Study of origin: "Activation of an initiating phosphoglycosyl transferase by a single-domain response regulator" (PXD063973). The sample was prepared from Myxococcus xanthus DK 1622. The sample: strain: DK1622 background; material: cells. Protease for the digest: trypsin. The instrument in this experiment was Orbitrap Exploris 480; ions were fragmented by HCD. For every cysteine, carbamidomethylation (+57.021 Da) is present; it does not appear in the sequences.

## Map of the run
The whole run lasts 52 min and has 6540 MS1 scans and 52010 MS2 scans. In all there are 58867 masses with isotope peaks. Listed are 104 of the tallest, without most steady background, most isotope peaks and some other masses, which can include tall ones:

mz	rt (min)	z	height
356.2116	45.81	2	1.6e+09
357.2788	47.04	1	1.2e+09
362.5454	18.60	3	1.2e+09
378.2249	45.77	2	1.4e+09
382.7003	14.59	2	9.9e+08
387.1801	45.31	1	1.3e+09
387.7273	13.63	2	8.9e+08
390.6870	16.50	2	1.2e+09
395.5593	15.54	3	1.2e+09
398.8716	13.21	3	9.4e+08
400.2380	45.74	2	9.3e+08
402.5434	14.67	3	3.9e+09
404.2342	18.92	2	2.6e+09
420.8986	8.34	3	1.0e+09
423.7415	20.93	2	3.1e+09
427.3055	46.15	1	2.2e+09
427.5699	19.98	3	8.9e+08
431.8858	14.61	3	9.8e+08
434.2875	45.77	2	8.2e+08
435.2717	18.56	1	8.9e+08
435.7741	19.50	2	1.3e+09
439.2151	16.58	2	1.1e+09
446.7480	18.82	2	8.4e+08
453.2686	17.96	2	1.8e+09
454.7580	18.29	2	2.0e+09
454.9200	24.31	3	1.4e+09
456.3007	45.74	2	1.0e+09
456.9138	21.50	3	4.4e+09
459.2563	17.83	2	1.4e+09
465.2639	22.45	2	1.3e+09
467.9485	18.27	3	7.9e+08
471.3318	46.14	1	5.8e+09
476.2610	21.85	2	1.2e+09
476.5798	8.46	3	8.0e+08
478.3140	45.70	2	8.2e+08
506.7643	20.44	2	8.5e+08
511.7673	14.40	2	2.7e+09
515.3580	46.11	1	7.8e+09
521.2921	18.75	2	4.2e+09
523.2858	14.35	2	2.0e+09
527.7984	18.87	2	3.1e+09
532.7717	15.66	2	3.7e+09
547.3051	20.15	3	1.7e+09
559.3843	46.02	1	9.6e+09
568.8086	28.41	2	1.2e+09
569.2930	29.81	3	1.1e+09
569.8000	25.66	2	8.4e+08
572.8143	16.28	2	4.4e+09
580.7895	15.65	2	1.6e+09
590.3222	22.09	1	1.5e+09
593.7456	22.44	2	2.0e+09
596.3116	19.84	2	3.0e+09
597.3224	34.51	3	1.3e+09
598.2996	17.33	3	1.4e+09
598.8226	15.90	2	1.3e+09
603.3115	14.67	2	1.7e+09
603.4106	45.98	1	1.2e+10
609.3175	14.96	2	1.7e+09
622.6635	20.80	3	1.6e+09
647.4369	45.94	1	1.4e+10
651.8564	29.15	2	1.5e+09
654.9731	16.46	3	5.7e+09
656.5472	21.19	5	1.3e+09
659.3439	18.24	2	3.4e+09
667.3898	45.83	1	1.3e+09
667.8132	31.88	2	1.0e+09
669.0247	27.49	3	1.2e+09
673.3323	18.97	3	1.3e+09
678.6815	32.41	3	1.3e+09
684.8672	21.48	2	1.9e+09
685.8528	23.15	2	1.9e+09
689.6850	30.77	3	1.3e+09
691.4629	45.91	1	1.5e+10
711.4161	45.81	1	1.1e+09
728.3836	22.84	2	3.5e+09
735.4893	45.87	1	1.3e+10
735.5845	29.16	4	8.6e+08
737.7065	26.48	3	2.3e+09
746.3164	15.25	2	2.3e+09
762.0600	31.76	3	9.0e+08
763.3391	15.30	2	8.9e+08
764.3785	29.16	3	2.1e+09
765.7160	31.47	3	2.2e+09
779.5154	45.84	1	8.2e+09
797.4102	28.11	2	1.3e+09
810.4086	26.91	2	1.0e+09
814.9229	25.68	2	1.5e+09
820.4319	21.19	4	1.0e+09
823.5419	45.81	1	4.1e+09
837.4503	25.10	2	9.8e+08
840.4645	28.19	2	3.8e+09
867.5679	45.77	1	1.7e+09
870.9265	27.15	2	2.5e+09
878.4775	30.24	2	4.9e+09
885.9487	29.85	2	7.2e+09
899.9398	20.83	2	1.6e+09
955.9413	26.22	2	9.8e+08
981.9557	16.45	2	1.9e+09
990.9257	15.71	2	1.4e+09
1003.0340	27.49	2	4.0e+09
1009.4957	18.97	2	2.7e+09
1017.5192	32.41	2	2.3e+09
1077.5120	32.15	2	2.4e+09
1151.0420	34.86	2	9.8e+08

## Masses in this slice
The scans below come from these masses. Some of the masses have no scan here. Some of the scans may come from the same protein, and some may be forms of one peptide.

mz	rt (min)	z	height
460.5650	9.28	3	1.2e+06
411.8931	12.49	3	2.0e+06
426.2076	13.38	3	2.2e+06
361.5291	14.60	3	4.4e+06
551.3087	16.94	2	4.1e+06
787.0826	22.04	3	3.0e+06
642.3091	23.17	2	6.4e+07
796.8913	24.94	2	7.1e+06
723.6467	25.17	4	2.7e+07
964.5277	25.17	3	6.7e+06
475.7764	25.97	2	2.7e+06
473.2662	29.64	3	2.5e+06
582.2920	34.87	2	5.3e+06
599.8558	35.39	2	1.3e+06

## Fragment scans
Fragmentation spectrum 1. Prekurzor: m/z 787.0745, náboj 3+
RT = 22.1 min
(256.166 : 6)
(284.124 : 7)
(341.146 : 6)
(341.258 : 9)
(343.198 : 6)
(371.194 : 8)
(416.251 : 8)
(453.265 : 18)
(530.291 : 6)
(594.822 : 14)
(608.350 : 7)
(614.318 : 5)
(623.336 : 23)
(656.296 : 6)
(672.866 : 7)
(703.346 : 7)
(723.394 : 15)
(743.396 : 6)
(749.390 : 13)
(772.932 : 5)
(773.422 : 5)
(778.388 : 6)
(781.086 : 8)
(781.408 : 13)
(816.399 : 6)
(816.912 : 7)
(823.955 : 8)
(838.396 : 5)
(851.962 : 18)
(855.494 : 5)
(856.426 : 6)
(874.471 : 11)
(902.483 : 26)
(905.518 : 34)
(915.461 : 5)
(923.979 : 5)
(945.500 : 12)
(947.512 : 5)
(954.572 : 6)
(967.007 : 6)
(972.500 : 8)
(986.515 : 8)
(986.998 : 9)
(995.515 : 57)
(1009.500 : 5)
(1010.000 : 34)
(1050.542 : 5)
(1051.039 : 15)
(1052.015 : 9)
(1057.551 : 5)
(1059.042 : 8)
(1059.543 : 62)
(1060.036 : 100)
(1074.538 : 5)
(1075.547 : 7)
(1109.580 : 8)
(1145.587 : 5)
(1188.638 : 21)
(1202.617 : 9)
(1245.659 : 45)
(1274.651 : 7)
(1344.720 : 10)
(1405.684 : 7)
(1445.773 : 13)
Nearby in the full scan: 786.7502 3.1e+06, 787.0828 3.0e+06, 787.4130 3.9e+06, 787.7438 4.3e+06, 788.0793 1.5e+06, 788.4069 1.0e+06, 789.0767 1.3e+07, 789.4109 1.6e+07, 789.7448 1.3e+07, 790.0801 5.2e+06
Candidate: no peptide assigned

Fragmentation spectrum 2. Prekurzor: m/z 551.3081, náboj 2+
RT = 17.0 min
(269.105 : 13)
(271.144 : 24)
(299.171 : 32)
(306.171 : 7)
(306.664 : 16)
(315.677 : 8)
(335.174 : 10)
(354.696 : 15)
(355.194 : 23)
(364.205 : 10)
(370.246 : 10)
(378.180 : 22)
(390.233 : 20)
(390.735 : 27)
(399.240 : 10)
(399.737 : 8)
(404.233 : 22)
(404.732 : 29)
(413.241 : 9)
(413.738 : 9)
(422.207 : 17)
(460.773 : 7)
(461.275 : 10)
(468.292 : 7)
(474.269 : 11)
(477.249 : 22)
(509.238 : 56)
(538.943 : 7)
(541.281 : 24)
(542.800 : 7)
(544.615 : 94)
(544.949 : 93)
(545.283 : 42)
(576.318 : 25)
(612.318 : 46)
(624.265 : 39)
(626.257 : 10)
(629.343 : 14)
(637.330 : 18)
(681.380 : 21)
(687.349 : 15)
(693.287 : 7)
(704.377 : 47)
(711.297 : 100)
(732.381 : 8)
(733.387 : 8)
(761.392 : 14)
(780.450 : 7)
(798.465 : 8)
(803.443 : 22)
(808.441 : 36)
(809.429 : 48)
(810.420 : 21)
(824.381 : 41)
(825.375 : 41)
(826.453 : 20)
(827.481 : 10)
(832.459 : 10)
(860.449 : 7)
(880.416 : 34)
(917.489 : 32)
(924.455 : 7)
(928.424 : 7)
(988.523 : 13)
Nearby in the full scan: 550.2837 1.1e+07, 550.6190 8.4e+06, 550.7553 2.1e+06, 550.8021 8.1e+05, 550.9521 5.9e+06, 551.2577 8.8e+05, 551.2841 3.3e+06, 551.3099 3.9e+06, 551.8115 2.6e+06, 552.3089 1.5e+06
Candidate: LANVQVVCAK
Chance of being right: 99%
From: Large ribosomal subunit protein uL24 (rplX, Q1D764)
Labelled peaks: 378.180 -> y3, 477.249 -> y4, 576.318 -> y5, 704.377 -> y6, 803.443 -> y7, 917.489 -> y8, 988.523 -> y9, 299.171 -> b3, 687.349 -> y6-NH3, 542.800 -> precursor-NH3 2+

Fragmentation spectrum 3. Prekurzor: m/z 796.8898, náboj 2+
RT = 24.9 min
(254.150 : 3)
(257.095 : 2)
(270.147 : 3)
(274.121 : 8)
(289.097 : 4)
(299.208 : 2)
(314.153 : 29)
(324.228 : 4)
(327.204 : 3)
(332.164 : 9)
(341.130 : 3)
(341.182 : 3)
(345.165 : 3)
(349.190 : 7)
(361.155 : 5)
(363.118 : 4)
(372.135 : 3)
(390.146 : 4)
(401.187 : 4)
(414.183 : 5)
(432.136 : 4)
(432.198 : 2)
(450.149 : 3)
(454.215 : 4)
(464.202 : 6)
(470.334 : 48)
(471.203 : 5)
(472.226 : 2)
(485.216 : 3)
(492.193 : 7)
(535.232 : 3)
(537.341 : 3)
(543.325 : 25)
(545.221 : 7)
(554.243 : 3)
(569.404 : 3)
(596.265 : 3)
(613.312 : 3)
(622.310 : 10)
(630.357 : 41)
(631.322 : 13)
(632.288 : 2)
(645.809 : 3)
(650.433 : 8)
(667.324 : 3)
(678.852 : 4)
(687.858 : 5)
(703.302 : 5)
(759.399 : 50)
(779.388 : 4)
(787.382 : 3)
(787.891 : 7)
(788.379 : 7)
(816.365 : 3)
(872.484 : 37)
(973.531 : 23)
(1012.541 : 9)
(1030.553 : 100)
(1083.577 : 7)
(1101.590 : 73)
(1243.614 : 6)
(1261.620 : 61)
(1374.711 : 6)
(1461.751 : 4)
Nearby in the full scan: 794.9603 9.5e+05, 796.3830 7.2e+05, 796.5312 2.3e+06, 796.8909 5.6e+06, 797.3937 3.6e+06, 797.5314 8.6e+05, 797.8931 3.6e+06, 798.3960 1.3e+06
Candidate: MSICAGTLESPTGIR
Chance of being right: 99%
From: CENP-V/GFA domain-containing protein (MXAN_5524, Q1D106)
Labelled peaks: 543.325 -> y5, 630.357 -> y6, 759.399 -> y7, 872.484 -> y8, 973.531 -> y9, 1030.553 -> y10, 1101.590 -> y11, 1261.620 -> y12, 1374.711 -> y13, 687.858 -> y13 2+, 332.164 -> b3, 492.193 -> b4, 1012.541 -> y10-H2O, 1083.577 -> y11-H2O, 1243.614 -> y12-H2O, 622.310 -> y12-H2O 2+, 678.852 -> y13-H2O 2+, 314.153 -> b3-H2O, 545.221 -> b5-H2O, 464.202 -> a4, 787.891 -> precursor-H2O 2+, 788.379 -> precursor-NH3 2+, 274.121 -> internal-IC, 289.097 -> internal-CAG, 361.155 -> internal-SIC, 390.146 -> internal-CAGT

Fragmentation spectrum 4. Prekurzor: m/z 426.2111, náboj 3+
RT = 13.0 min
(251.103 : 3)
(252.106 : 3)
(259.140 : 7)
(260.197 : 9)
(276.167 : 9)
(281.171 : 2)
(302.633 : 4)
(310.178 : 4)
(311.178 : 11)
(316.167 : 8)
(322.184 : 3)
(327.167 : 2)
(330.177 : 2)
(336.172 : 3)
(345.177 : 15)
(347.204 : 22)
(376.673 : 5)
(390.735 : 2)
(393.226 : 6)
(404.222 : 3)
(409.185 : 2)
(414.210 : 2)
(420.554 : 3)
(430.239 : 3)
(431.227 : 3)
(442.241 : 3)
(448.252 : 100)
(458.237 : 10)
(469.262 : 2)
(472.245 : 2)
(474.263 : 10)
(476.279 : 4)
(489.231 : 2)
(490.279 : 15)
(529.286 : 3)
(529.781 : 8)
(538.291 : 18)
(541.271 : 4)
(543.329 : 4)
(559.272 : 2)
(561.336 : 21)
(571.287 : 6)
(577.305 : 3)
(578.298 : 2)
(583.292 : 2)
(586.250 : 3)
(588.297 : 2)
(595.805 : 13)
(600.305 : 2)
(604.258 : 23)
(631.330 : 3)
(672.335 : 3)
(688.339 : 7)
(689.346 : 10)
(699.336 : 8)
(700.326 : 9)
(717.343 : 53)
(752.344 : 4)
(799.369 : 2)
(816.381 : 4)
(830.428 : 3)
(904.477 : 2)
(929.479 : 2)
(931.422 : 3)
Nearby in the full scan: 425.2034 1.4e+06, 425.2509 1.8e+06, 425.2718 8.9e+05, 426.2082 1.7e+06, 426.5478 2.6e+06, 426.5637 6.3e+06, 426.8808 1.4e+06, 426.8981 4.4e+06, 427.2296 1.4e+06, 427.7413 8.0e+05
Candidate: LRGDEESPAFR
Chance of being right: 90%
From: Uncharacterized protein (MXAN_7507, Q1CVG3)
Labelled peaks: 322.184 -> y2, 393.226 -> y3, 490.279 -> y4, 577.305 -> y5, 442.241 -> b4, 571.287 -> b5, 700.326 -> b6, 688.339 -> y6-H2O, 672.335 -> a6
Probable co-eluting peptide: TGSKDDIITATR [z=3] - 276.167 -> y2, 347.204 -> y3, 448.252 -> y4, 489.231 -> b5, 561.336 -> y5, 604.258 -> b6, 717.343 -> b7, 830.428 -> b8, 904.477 -> y8

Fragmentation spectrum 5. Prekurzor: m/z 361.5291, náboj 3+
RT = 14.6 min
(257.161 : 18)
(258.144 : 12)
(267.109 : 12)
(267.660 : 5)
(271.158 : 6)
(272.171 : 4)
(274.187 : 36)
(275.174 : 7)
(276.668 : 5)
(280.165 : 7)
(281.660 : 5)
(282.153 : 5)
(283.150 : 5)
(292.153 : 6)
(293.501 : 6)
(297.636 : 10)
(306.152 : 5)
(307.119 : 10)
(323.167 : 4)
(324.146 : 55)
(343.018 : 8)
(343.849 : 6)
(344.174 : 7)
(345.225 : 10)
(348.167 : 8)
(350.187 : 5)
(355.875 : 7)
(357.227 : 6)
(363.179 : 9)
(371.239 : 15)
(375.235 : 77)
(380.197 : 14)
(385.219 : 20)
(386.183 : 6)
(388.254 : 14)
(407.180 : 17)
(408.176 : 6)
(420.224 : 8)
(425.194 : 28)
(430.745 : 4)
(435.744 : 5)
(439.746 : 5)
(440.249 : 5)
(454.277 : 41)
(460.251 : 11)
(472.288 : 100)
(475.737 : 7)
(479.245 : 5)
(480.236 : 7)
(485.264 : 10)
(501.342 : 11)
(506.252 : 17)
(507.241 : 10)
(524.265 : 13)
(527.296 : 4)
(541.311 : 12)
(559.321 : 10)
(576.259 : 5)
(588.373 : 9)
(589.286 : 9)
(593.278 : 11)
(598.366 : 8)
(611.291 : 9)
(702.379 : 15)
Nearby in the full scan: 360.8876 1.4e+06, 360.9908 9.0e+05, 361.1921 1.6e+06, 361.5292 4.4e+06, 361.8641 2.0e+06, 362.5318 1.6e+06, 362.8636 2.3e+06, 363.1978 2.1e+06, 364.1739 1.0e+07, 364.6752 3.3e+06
Candidate: WHTVSPTVR
Chance of being right: 99%
From: CENP-V/GFA domain-containing protein (MXAN_5524, Q1D106)
Labelled peaks: 274.187 -> y2, 375.235 -> y3, 472.288 -> y4, 559.321 -> y5, 280.165 -> y5 2+, 324.146 -> b2, 425.194 -> b3, 524.265 -> b4, 611.291 -> b5, 306.152 -> b5 2+, 257.161 -> y2-NH3, 357.227 -> y3-H2O, 454.277 -> y4-H2O, 541.311 -> y5-H2O, 271.158 -> y5-H2O 2+, 439.746 -> y8-H2O 2+, 407.180 -> b3-H2O, 506.252 -> b4-H2O, 593.278 -> b5-H2O, 440.249 -> y8-H2O 2+ iso1

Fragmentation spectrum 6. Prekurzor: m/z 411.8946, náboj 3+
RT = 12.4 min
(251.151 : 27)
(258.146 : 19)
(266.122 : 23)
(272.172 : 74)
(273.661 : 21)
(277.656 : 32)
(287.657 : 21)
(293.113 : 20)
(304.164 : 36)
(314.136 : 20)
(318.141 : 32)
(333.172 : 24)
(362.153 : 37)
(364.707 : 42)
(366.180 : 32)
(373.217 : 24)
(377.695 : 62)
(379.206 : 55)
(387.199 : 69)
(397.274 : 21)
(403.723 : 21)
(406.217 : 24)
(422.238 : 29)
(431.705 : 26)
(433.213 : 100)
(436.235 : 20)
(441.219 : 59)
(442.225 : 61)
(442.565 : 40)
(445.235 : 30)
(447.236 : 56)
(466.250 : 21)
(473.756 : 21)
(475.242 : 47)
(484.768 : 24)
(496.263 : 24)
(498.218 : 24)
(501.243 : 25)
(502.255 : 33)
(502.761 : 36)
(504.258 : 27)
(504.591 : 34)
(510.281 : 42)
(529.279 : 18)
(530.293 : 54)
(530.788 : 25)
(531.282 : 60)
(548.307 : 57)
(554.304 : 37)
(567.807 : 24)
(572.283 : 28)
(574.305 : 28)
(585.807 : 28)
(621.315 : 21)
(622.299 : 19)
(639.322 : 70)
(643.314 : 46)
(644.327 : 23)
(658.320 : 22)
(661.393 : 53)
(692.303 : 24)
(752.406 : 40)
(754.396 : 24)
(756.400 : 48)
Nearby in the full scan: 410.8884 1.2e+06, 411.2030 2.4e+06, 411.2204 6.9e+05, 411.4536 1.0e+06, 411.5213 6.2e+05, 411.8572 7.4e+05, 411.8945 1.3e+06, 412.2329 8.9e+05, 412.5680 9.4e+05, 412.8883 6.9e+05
Candidate: VLQHLAANPDR
Chance of being right: 99%
From: Glucose-6-phosphate isomerase (pgi, Q1CX51)
Labelled peaks: 387.199 -> y3, 501.243 -> y4, 572.283 -> y5, 643.314 -> y6, 756.400 -> y7, 447.236 -> y8 2+, 567.807 -> y10 2+, 530.293 -> b10 2+, 502.255 -> y9-H2O 2+, 406.217 -> precursor-NH3 3+, 502.761 -> y9-H2O 2+ iso1

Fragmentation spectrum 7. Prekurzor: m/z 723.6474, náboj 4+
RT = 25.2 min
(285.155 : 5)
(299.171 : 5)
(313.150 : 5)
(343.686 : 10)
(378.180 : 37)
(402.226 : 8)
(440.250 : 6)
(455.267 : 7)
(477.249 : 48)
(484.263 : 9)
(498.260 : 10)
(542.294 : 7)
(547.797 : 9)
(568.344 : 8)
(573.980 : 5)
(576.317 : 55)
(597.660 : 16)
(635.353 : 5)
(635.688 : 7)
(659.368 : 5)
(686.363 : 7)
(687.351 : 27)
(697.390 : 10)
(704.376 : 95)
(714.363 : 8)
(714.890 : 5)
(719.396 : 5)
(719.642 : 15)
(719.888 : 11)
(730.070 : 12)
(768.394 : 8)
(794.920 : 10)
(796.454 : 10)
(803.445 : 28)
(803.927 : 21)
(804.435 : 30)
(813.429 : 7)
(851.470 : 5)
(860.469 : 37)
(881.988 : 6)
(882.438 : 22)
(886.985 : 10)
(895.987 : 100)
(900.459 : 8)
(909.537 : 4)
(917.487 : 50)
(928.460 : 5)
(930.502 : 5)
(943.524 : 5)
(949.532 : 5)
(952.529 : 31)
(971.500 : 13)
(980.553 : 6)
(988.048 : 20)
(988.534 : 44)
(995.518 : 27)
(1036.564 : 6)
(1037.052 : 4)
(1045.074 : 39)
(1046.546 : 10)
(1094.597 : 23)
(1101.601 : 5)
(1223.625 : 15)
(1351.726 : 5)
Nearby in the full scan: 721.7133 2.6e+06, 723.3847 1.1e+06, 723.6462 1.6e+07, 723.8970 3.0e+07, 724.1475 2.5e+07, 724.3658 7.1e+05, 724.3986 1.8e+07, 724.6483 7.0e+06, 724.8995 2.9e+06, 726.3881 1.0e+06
Compared with scan 2, this peptide measures about 1789.96 Da heavier. Shared peaks include that scan's y3, y4, y5, y6, y7, y8 and y9.
Candidate: KTPQSPEGGIVEKPGTIALANVQVVCAK
Chance of being right: 99%
From: Large ribosomal subunit protein uL24 (rplX, Q1D764)
Labelled peaks: 378.180 -> y3, 477.249 -> y4, 576.317 -> y5, 704.376 -> y6, 803.445 -> y7, 402.226 -> y7 2+, 917.487 -> y8, 988.534 -> y9, 1101.601 -> y10, 542.294 -> b5, 768.394 -> b7, 882.438 -> b9, 995.518 -> b10, 498.260 -> b10 2+, 547.797 -> b11 2+, 1223.625 -> b12, 1351.726 -> b13, 803.927 -> b16 2+, 860.469 -> b17 2+, 573.980 -> b17 3+, 895.987 -> b18 2+, 597.660 -> b18 3+, 952.529 -> b19 2+, 635.353 -> b19 3+, 988.048 -> b20 2+, 1045.074 -> b21 2+, 730.070 -> b22 3+, 687.351 -> y6-NH3, 900.459 -> y8-NH3, 971.500 -> y9-NH3, 794.920 -> b16-H2O 2+, 851.470 -> b17-H2O 2+, 886.985 -> b18-H2O 2+, 943.524 -> b19-H2O 2+, 1036.564 -> b21-NH3 2+, 719.396 -> precursor-NH3 4+, 285.155 -> internal-ANV, 299.171 -> internal-LAN, 313.150 -> internal-PQS, 440.250 -> internal-PGTIA, 635.688 -> b19 3+ iso1, 719.642 -> precursor-NH3 4+ iso1, 719.888 -> precursor-NH3 4+ iso2, 804.435 -> b16 2+ iso1

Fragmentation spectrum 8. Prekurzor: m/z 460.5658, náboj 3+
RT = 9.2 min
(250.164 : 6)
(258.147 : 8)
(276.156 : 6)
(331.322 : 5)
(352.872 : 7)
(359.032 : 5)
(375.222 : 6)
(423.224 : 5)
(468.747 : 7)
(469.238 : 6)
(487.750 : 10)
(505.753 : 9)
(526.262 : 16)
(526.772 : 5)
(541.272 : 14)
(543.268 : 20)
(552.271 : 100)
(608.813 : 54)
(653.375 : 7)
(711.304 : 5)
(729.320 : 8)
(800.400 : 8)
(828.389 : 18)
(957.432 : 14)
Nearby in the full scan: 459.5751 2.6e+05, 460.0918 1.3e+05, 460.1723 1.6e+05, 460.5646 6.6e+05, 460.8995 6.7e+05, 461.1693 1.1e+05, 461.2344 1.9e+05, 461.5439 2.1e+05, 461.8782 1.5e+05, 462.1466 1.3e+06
Candidate: YIEENREAVEK
Chance of being right: 99%
From: Uncharacterized protein (MXAN_7507, Q1CVG3)
Labelled peaks: 276.156 -> y2, 375.222 -> y3, 423.224 -> y7 2+, 487.750 -> y8 2+, 552.271 -> y9 2+, 608.813 -> y10 2+, 258.147 -> y2-H2O, 543.268 -> y9-H2O 2+

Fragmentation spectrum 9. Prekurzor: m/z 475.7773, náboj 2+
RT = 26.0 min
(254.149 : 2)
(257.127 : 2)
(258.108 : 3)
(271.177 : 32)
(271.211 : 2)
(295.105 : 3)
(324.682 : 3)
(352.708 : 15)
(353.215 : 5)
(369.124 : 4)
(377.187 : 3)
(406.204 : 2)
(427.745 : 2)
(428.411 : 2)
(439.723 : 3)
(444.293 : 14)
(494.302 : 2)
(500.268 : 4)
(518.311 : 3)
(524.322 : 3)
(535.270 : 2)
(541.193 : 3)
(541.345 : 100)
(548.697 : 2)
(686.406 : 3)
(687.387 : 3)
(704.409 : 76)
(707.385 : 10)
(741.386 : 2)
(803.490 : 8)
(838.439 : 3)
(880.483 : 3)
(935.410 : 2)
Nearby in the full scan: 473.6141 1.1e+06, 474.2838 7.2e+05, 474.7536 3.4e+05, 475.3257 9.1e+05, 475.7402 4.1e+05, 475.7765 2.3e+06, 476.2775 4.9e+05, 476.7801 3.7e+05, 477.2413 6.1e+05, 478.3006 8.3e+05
Candidate: FVYPGVLR
Chance of being right: 99%
From: Uncharacterized protein (MXAN_7507, Q1CVG3)
Labelled peaks: 444.293 -> y4, 541.345 -> y5, 271.177 -> y5 2+, 704.409 -> y6, 352.708 -> y6 2+, 524.322 -> y5-NH3, 687.387 -> y6-NH3, 254.149 -> internal-PGV

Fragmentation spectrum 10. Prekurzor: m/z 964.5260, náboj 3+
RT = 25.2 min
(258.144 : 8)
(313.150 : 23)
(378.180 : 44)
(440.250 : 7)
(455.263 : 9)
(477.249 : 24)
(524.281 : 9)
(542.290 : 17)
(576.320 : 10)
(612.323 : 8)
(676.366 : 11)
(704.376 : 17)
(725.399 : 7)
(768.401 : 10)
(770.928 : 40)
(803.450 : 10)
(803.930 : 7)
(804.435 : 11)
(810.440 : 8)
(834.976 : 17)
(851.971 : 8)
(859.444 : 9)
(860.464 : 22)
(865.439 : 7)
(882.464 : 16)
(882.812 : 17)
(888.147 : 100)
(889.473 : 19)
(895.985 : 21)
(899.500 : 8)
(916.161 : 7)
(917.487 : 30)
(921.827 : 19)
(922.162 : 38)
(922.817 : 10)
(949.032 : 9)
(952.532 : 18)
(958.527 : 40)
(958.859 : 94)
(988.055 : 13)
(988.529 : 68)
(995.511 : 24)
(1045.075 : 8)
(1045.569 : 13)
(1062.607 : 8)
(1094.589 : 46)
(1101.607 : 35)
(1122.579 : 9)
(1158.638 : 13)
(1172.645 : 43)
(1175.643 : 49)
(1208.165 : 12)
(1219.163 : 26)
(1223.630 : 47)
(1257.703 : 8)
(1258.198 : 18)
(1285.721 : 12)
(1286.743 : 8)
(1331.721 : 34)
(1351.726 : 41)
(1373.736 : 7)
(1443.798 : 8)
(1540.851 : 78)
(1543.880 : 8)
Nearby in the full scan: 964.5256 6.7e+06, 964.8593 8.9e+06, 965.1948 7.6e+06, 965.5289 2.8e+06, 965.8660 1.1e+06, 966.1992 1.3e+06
Same neutral mass as scan 7, in a different charge state and at about the same time. Recurring here: scan 7's y3, y4, y5, y6, y7, y8, y9 and y10.
Candidate: KTPQSPEGGIVEKPGTIALANVQVVCAK
Chance of being right: 99%
From: Large ribosomal subunit protein uL24 (rplX, Q1D764)
Labelled peaks: 378.180 -> y3, 477.249 -> y4, 576.320 -> y5, 704.376 -> y6, 803.450 -> y7, 917.487 -> y8, 988.529 -> y9, 1101.607 -> y10, 1172.645 -> y11, 1285.721 -> y12, 1443.798 -> y14, 1540.851 -> y15, 770.928 -> y15 2+, 834.976 -> y16 2+, 899.500 -> y17 2+, 949.032 -> y18 2+, 1062.607 -> y21 2+, 1175.643 -> y23 2+, 1219.163 -> y24 2+, 1331.721 -> y26 2+, 888.147 -> y26 3+, 921.827 -> y27 3+, 455.263 -> b4, 542.290 -> b5, 768.401 -> b7, 995.511 -> b10, 1094.589 -> b11, 1223.630 -> b12, 612.323 -> b12 2+, 1351.726 -> b13, 676.366 -> b13 2+, 803.930 -> b16 2+, 860.464 -> b17 2+, 895.985 -> b18 2+, 952.532 -> b19 2+, 988.055 -> b20 2+, 1045.075 -> b21 2+, 1158.638 -> b23 2+, 1208.165 -> b24 2+, 1257.703 -> b25 2+, 1373.736 -> y27-NH3 2+, 524.281 -> b5-H2O, 851.971 -> b17-NH3 2+, 958.527 -> precursor-H2O 3+, 958.859 -> precursor-NH3 3+, 258.144 -> internal-EK, 313.150 -> internal-PQS, 440.250 -> internal-PGTIA, 804.435 -> b16 2+ iso1, 922.162 -> y27 3+ iso1, 1045.569 -> b21 2+ iso1, 1258.198 -> b25 2+ iso1

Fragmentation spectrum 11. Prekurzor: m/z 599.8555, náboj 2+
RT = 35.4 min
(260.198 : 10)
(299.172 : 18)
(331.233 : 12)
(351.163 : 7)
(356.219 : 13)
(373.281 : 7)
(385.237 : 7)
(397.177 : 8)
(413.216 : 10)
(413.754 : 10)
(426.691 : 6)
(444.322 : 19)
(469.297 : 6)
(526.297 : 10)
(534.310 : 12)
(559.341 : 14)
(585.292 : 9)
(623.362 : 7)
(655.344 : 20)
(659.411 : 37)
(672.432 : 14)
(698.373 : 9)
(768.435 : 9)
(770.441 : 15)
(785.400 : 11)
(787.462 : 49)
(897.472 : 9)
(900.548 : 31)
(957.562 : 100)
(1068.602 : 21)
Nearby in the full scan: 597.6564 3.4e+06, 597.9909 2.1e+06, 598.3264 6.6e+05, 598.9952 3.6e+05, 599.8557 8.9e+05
Candidate: LQGLDIDALLK
Chance of being right: 99%
From: Glucose-6-phosphate isomerase (pgi, Q1CX51)
Labelled peaks: 260.198 -> y2, 373.281 -> y3, 444.322 -> y4, 559.341 -> y5, 672.432 -> y6, 787.462 -> y7, 900.548 -> y8, 957.562 -> y9, 299.172 -> b3, 770.441 -> y7-NH3, 1068.602 -> y10-NH3, 534.310 -> y10-H2O 2+
Probable co-eluting peptide: NVQALEIELQSQLALK [z=3] - 331.233 -> y3, 413.216 -> b4, 526.297 -> b5, 655.344 -> b6, 659.411 -> y6, 897.472 -> b8

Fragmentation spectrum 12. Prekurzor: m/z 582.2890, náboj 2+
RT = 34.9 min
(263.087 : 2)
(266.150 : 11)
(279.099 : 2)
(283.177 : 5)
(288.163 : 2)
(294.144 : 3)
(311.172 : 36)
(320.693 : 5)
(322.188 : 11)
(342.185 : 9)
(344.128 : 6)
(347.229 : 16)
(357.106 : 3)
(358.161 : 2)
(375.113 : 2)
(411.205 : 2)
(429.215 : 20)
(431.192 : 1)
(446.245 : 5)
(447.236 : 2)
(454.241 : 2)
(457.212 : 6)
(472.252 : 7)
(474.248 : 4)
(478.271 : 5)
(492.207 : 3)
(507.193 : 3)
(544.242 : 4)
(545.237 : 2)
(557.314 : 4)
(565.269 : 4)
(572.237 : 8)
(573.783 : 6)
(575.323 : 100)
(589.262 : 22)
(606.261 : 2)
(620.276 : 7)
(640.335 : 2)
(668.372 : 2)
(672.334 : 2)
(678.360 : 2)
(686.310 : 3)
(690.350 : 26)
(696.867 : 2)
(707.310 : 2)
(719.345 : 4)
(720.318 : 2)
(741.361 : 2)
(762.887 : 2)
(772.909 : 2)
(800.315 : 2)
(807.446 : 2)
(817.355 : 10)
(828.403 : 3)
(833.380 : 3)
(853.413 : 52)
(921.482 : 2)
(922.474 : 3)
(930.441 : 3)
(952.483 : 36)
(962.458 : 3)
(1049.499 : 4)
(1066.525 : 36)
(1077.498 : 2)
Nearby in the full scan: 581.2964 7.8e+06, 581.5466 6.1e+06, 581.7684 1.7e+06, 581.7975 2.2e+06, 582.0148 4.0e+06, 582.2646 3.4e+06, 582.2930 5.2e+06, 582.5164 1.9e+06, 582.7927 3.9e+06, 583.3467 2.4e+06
Candidate: no reliable match
Several fragments fit a peptide of similar m/z: AGTKNPVMMLDEIDKLGADFR [z=4] - 322.188 -> y2, 472.252 -> b5, 565.269 -> y5, 668.372 -> b7, 678.360 -> y6, 921.482 -> y8

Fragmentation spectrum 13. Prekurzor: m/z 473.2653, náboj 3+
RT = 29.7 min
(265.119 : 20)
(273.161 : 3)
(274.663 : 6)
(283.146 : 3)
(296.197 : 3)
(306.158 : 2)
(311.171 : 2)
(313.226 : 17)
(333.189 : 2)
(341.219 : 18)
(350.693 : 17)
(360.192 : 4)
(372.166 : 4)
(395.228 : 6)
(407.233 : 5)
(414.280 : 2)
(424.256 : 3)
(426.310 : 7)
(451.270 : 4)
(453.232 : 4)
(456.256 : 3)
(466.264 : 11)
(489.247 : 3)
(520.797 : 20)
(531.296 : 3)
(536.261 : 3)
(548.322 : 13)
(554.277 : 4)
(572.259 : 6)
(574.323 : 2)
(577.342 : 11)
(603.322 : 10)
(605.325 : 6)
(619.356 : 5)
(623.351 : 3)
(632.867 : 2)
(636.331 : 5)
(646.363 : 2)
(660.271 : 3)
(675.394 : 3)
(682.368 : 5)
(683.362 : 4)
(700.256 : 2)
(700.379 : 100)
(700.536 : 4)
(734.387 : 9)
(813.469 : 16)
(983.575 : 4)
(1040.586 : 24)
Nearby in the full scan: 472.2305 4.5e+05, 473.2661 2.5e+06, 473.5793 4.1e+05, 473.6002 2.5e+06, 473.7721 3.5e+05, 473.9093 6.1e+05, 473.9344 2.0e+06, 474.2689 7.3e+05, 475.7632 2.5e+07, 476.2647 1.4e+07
Candidate: YTLGGLLPHAFTK
Chance of being right: 99%
From: Cytidine deaminase (cdd, Q1D0H9)
Labelled peaks: 395.228 -> y3, 466.264 -> y4, 603.322 -> y5, 700.379 -> y6, 350.693 -> y6 2+, 813.469 -> y7, 407.233 -> y7 2+, 983.575 -> y9, 1040.586 -> y10, 520.797 -> y10 2+, 577.342 -> y11 2+, 265.119 -> b2, 605.325 -> b6, 636.331 -> b12 2+, 682.368 -> y6-H2O, 683.362 -> y6-NH3, 619.356 -> y12-NH3 2+, 360.192 -> b3-H2O, 306.158 -> internal-PHA, 341.219 -> internal-LGGL

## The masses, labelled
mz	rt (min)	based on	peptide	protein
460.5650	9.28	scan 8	YIEENREAVEK	Uncharacterized protein (Q1CVG3)
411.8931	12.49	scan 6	VLQHLAANPDR	pgi
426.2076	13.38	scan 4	LRGDEESPAFR	Uncharacterized protein (Q1CVG3)
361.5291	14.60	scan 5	WHTVSPTVR	CENP-V/GFA domain-containing protein (Q1D106)
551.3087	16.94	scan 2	LANVQVVCAK	rplX
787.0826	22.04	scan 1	unassigned	-
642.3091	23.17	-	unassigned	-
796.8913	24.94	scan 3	MSICAGTLESPTGIR	CENP-V/GFA domain-containing protein (Q1D106)
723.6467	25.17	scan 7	KTPQSPEGGIVEKPGTIALANVQVVCAK	rplX
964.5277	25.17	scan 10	KTPQSPEGGIVEKPGTIALANVQVVCAK	rplX
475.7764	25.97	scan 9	FVYPGVLR	Uncharacterized protein (Q1CVG3)
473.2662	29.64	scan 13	YTLGGLLPHAFTK	cdd
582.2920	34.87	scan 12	unassigned	-
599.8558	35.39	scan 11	LQGLDIDALLK	pgi

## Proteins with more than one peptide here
- Scans 2, 7 and 10: 2 peptides of Large ribosomal subunit protein uL24 (rplX, Q1D764). These scans cover residues 54-81 of its 111 residues.
- Scans 3 and 5: 2 peptides of CENP-V/GFA domain-containing protein (MXAN_5524, Q1D106). These scans cover residues 60-68 and 89-103 of its 132 residues.
- Scans 4, 8 and 9: 3 peptides of Uncharacterized protein (MXAN_7507, Q1CVG3). These scans cover residues 23-41 and 53-63 of its 75 residues.
- Scans 6 and 11: 2 peptides of Glucose-6-phosphate isomerase (pgi, Q1CX51). These scans cover residues 252-262 and 501-511 of its 529 residues.